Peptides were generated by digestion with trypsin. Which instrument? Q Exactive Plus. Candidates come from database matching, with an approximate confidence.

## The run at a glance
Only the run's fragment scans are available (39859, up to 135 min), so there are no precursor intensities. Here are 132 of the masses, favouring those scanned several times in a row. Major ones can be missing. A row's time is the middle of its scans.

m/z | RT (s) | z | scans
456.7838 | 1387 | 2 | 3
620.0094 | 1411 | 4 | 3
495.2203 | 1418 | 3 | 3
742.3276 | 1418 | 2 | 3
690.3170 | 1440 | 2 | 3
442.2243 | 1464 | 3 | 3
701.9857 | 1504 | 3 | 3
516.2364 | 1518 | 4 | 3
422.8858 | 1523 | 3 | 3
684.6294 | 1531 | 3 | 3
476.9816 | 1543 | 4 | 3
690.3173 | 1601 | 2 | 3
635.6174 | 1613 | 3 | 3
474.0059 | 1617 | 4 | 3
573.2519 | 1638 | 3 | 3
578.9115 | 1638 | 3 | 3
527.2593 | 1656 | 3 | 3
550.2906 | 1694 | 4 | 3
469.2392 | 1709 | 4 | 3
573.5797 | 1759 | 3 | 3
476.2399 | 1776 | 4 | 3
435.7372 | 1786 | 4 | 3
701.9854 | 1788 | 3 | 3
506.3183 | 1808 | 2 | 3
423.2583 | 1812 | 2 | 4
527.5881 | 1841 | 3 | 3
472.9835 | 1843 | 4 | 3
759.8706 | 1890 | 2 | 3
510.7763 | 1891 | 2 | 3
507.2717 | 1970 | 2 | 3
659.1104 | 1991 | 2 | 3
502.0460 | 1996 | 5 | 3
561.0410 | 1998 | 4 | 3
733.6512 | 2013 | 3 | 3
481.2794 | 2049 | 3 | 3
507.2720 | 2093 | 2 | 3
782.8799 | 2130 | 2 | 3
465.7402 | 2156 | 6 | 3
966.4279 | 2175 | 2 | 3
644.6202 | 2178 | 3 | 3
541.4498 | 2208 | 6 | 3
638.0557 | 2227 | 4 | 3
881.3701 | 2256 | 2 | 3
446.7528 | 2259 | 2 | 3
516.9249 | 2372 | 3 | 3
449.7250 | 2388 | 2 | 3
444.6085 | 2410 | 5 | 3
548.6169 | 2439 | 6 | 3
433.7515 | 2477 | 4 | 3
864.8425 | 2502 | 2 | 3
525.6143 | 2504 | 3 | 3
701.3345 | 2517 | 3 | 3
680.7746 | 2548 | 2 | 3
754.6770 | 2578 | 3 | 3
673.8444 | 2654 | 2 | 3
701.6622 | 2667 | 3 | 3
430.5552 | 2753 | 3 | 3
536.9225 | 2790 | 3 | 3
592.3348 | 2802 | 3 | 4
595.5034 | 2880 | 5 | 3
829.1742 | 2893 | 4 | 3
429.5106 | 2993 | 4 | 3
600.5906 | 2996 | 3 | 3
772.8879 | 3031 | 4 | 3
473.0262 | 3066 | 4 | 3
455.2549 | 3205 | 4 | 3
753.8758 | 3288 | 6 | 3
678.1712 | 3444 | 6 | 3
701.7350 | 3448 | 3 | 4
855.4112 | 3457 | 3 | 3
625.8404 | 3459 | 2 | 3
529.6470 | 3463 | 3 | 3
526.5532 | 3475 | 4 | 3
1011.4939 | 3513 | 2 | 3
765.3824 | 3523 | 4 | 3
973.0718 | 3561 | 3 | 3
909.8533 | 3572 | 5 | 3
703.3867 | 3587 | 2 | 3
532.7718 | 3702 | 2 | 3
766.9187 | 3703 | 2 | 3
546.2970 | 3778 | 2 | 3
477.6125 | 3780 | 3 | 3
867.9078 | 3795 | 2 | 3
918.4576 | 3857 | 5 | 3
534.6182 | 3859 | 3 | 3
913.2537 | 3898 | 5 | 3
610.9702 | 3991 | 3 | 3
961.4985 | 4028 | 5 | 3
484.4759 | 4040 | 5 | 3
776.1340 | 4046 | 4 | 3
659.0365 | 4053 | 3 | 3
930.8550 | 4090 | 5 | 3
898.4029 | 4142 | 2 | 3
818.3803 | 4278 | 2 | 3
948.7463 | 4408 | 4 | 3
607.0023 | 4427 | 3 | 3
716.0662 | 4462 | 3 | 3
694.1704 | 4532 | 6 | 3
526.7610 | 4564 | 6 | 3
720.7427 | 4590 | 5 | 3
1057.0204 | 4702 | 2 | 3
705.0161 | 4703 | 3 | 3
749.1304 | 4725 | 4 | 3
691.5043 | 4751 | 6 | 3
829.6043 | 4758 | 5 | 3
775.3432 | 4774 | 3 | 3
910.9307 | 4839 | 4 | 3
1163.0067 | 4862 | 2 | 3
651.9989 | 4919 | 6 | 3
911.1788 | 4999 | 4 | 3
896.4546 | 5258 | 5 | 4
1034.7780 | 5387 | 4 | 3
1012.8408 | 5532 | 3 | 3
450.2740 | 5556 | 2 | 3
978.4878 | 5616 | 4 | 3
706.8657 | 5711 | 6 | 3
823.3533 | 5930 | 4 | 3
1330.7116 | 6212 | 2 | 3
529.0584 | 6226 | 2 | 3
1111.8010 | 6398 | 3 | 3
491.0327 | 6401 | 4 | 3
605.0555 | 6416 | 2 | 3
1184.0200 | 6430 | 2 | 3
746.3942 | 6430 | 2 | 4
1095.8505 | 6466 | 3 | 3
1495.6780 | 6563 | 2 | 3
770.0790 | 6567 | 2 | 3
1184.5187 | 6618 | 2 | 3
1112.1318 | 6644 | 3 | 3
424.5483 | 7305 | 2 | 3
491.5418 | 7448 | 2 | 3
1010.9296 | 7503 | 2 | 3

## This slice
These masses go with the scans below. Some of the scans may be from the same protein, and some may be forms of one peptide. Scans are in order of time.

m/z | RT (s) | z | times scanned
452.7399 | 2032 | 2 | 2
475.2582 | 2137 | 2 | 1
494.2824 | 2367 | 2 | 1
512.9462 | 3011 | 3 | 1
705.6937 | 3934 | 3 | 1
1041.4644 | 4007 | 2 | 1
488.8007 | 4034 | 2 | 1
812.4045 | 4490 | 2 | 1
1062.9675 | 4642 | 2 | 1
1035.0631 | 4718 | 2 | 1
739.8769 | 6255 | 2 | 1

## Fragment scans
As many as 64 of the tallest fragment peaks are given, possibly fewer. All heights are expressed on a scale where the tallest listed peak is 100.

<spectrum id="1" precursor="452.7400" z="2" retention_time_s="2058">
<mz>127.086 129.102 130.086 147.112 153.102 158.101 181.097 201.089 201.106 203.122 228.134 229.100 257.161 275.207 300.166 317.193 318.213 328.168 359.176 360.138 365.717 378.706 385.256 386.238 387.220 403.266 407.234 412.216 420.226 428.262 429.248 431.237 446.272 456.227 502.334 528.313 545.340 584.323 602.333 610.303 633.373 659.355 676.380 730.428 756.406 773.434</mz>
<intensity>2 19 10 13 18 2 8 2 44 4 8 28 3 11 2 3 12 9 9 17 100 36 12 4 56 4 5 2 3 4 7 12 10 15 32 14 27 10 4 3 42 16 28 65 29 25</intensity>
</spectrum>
Peptide matches:
1) MPMVQK[Carbamyl]K - moderate, 80%
Peak identities: y1-18 (129.102), y1-17 (130.086), y1 (147.112), a2 (201.106), internal VQ (228.134), b2 (229.100), internal QK[Carbamyl] (300.166), y2 (318.213), internal PMV (328.168), internal MVQ (359.176), b3 (360.138), y6-17^2+ (378.706), y6^2+ (387.220), y3-18 (428.262), y3-17 (429.248), y3 (446.272), internal PMVQ (456.227), y4-17 (528.313), y4 (545.340), y5-17 (659.355), y5 (676.380), y6-17 (756.406), y6 (773.434)

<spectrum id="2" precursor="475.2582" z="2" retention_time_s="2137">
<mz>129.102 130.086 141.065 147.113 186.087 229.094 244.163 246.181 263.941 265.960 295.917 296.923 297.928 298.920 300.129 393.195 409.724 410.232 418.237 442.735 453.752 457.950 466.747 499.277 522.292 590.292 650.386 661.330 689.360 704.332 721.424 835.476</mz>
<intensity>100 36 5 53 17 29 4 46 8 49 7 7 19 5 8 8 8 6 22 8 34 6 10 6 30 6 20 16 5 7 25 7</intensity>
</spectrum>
Peptide matches:
1) [Carbamyl]-ANAKFEVK - high, 90%
Peak identities: y1-18 (129.102), y1-17 (130.086), y1 (147.113), internal NA (186.087), b2 (229.094), y2 (246.181), b3 (300.129), y7-17^2+ (409.724), y7^2+ (418.237), parent-17^2+ (466.747), y4 (522.292), y5 (650.386), b6 (704.332), y6 (721.424)

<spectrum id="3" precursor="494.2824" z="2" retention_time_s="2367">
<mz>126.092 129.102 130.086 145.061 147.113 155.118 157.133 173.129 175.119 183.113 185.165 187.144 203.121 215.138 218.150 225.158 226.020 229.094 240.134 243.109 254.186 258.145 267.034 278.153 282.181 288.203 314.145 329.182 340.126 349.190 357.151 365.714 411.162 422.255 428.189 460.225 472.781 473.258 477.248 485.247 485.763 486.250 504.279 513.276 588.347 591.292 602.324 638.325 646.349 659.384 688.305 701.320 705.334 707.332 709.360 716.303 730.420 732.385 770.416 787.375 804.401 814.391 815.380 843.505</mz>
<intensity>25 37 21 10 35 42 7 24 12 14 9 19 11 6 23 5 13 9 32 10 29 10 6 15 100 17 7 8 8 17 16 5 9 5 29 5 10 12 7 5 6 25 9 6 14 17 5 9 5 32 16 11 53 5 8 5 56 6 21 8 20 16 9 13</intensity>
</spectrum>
Peptide matches:
1) [Carbamyl]-TLAAVRDAK - high, 85%
Peak identities: y1-18 (129.102), y1-17 (130.086), b1 (145.061), y1 (147.113), y2 (218.150), b2-18 (240.134), b2 (258.145), b3 (329.182), y7^2+ (365.714), y8^2+ (422.255), y5 (588.347), y6 (659.384), y7 (730.420), b7 (770.416), y8 (843.505)

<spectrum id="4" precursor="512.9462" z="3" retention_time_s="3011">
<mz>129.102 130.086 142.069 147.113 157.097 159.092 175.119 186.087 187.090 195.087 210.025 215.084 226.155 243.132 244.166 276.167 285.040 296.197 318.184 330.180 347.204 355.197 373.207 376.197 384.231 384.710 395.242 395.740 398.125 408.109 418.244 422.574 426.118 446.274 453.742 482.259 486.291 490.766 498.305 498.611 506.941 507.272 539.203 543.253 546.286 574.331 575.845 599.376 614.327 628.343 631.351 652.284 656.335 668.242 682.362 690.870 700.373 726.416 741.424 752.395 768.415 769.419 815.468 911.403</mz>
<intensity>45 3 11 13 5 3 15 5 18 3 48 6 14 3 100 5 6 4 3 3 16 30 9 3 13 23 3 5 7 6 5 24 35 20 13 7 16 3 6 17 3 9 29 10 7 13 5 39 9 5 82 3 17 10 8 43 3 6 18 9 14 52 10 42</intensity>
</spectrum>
Peptide matches:
1) [Carbamyl]-IDDRLIHGQVATR - high, 85%
Peak identities: a1 (129.102), b1 (157.097), y1 (175.119), internal GQ (186.087), internal HG (195.087), y2 (276.167), y3-17 (330.180), y3 (347.204), y7-17^2+ (376.197), y10^3+ (384.231), y7^2+ (384.710), y11^3+ (422.574), y4 (446.274), b7^2+ (453.742), b8^2+ (482.259), internal DRLI (498.305), parent-18^3+ (506.941), parent-17^3+ (507.272), b4 (543.253), b9^2+ (546.286), y5 (574.331), y10^2+ (575.845), y6-17 (614.327), a5 (628.343), y6 (631.351), b5 (656.335), y12-17^2+ (682.362), y12^2+ (690.870), a6 (741.424), b6-17 (752.395), y7 (768.415), b6 (769.419)

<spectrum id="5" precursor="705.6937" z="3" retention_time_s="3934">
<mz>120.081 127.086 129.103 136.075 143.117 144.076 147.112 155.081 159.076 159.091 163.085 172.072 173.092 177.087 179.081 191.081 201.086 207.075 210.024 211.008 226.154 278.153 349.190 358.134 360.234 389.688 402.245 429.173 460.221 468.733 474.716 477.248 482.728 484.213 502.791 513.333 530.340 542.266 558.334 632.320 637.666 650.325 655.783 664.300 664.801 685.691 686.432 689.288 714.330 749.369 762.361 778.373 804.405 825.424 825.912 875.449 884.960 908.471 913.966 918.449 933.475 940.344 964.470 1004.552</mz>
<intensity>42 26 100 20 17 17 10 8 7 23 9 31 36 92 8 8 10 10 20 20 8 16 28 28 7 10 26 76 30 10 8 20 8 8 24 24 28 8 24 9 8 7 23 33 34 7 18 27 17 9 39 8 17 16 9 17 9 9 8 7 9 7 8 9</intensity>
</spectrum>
Peptide matches:
1) [Carbamyl]-QQGHRQWFTDVKITGISA - low, 40%
Peak identities: F immonium (120.081), a1 (144.076), y2-18 (159.076), W immonium (159.091), b1 (172.072), y2 (177.087), b6^2+ (389.688), b7^2+ (482.728), y10^2+ (502.791), b10-17^2+ (655.783), b10^2+ (664.300), b10^2+ isotope (664.801), b6 (778.373), b13-18^2+ (825.424), b13-17^2+ (825.912), b14^2+ (884.960), y16^2+ (908.471), y10 (1004.552)

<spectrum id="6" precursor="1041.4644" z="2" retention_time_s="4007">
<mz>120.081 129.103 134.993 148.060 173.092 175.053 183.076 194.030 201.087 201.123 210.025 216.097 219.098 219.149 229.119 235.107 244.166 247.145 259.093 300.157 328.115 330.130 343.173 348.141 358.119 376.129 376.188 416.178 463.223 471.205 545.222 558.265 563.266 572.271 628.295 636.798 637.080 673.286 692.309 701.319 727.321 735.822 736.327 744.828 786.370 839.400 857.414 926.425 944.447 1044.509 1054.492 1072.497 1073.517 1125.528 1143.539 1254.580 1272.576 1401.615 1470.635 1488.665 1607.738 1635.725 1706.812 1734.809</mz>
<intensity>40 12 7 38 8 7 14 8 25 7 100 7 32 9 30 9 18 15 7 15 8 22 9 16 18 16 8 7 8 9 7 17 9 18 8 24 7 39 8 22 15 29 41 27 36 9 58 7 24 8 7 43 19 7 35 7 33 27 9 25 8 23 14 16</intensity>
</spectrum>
Peptide matches:
1) EGRSQDLASQAEESFVEAE - very high, 99%
Peak identities: F immonium (120.081), y1 (148.060), y2-18 (201.087), internal DL-28 (201.123), internal SQ (216.097), y2 (219.098), internal FV-28 (219.149), internal DL (229.119), internal SF (235.107), internal FV (247.145), internal EE (259.093), internal DLA (300.157), y3-18 (330.130), b3 (343.173), y3 (348.141), internal FVE (376.188), internal SQAE (416.178), internal ESFV (463.223), b5 (558.265), b11-18^2+ (563.266), b11^2+ (572.271), b12^2+ (636.798), b6 (673.286), b13-18^2+ (692.309), b13^2+ (701.319), b14-18^2+ (735.822), b14-17^2+ (736.327), b14^2+ (744.828), b7 (786.370), b8-18 (839.400), b8 (857.414), b9-18 (926.425), b9 (944.447), a10 (1044.509), b10-18 (1054.492), b10 (1072.497), b11-18 (1125.528), b11 (1143.539), b12-18 (1254.580), b12 (1272.576), b13 (1401.615), b14-18 (1470.635), b14 (1488.665), a15 (1607.738), b15 (1635.725), b16 (1734.809)

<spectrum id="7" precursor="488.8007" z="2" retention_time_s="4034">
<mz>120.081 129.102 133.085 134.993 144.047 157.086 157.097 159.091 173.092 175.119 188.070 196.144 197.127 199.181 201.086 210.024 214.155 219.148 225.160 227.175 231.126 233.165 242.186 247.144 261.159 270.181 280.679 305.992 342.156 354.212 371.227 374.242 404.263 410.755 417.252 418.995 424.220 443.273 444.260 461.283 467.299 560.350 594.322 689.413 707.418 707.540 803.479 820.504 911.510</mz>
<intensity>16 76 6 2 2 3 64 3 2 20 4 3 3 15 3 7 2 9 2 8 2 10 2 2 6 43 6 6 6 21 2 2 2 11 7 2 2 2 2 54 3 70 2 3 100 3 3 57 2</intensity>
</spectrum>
Peptide matches:
1) [Carbamyl]-ILFVGTKR - high, 85%
Peak identities: F immonium (120.081), a1 (129.102), b1 (157.097), y1 (175.119), internal FV-28 (219.148), internal LF-28 (233.165), a2 (242.186), internal FV (247.144), internal LF (261.159), b2 (270.181), y5^2+ (280.679), y6^2+ (354.212), y3 (404.263), y7^2+ (410.755), b3 (417.252), y4-18 (443.273), y4-17 (444.260), y4 (461.283), y5 (560.350), y6-18 (689.413), y6 (707.418), y7-17 (803.479), y7 (820.504)

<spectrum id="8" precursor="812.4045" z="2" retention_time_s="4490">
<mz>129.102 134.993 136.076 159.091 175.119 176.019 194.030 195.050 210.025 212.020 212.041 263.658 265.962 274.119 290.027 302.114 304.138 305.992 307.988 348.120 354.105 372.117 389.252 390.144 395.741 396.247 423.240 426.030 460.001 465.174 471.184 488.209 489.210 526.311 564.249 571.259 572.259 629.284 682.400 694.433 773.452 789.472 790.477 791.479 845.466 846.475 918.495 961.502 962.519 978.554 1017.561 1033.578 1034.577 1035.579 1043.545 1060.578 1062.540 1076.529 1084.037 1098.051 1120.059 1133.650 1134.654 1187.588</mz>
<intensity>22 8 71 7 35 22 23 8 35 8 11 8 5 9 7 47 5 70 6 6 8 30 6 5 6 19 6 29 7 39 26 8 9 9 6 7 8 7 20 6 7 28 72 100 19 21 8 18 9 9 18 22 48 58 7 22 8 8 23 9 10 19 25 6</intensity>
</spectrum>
Peptide matches:
1) DWYVVDATGK[Carbamyl]TLGR - very low, 35%
Peak identities: Y immonium (136.076), W immonium (159.091), y1 (175.119), a2 (274.119), b2 (302.114), b3 (465.174), b4 (564.249), y8 (846.475), y9 (961.502), y10-17 (1043.545), y10 (1060.578)

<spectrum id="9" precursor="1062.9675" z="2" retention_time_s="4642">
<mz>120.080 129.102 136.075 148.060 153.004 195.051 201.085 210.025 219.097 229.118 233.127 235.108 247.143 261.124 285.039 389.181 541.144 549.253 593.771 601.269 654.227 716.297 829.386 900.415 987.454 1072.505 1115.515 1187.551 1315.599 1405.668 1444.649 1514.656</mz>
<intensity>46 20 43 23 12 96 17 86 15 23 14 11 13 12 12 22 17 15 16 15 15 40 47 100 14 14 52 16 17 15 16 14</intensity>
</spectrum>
Relative to scan 6, this peptide measures about 43.01 Da heavier. The peaks in common include scan 6's y1 and y2. Moved by the same mass: scan 6's b5 to 601.269, b6 to 716.297, b7 to 829.386, b8 to 900.415, b9 to 987.454.
Peptide matches:
1) [Carbamyl]-EGRSQDLASQAEESFVEAE - high, 90%
Peak identities: F immonium (120.080), y1 (148.060), y2-18 (201.085), y2 (219.097), internal DL (229.118), internal SF (235.108), internal FV (247.143), b10-18^2+ (549.253), b11^2+ (593.771), b5 (601.269), b6 (716.297), b7 (829.386), b8 (900.415), b9 (987.454), b10 (1115.515), b12 (1315.599), b13 (1444.649), b14-17 (1514.656)

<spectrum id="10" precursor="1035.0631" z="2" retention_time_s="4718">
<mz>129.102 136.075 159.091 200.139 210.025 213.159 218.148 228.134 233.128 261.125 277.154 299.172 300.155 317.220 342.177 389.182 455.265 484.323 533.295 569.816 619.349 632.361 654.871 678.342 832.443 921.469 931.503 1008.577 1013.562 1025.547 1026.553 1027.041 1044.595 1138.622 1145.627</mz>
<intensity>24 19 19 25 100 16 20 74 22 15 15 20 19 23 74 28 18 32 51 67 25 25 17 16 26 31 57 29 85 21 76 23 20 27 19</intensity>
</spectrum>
Peptide matches:
1) [Carbamyl]-ALNLQDKQAIVAEVSEVAK - moderate, 80%
Peak identities: y1-18 (129.102), a2 (200.139), internal IV (213.159), y2 (218.148), b2 (228.134), internal VAE (300.155), y3 (317.220), b3 (342.177), b4 (455.265), y5 (533.295), b10^2+ (569.816), b11^2+ (619.349), y6 (632.361), b12^2+ (654.871), y8 (832.443), y9 (931.503), b9 (1025.547), parent-17^2+ (1026.553), y10 (1044.595), b10 (1138.622)

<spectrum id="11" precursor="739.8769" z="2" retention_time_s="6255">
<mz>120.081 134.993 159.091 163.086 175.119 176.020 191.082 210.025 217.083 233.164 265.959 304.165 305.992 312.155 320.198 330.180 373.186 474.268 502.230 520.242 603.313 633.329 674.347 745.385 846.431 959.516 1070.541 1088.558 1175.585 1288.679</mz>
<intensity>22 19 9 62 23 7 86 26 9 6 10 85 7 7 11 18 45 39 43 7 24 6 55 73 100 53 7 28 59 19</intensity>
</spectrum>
Peptide matches:
1) [Carbamyl]-FLSELTAAEGLER - high, 90%
Peak identities: F immonium (120.081), a1 (163.086), y1 (175.119), b1 (191.082), internal SE (217.083), b2 (304.165), b3-18 (373.186), y4 (474.268), b4-18 (502.230), b4 (520.242), y5 (603.313), b5 (633.329), y6 (674.347), y7 (745.385), y8 (846.431), y9 (959.516), y10-18 (1070.541), y10 (1088.558), b11 (1175.585), y12 (1288.679)

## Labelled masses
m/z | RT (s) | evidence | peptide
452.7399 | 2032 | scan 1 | MPMVQK[Carbamyl]K (uncertain)
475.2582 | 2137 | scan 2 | [Carbamyl]-ANAKFEVK
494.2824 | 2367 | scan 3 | [Carbamyl]-TLAAVRDAK
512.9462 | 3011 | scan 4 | [Carbamyl]-IDDRLIHGQVATR
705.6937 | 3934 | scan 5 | [Carbamyl]-QQGHRQWFTDVKITGISA (only a guess)
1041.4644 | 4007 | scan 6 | EGRSQDLASQAEESFVEAE
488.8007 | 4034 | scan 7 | [Carbamyl]-ILFVGTKR
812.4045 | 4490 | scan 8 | DWYVVDATGK[Carbamyl]TLGR (only a guess)
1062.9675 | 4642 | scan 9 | [Carbamyl]-EGRSQDLASQAEESFVEAE
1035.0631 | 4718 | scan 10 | [Carbamyl]-ALNLQDKQAIVAEVSEVAK (uncertain)
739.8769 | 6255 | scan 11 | [Carbamyl]-FLSELTAAEGLER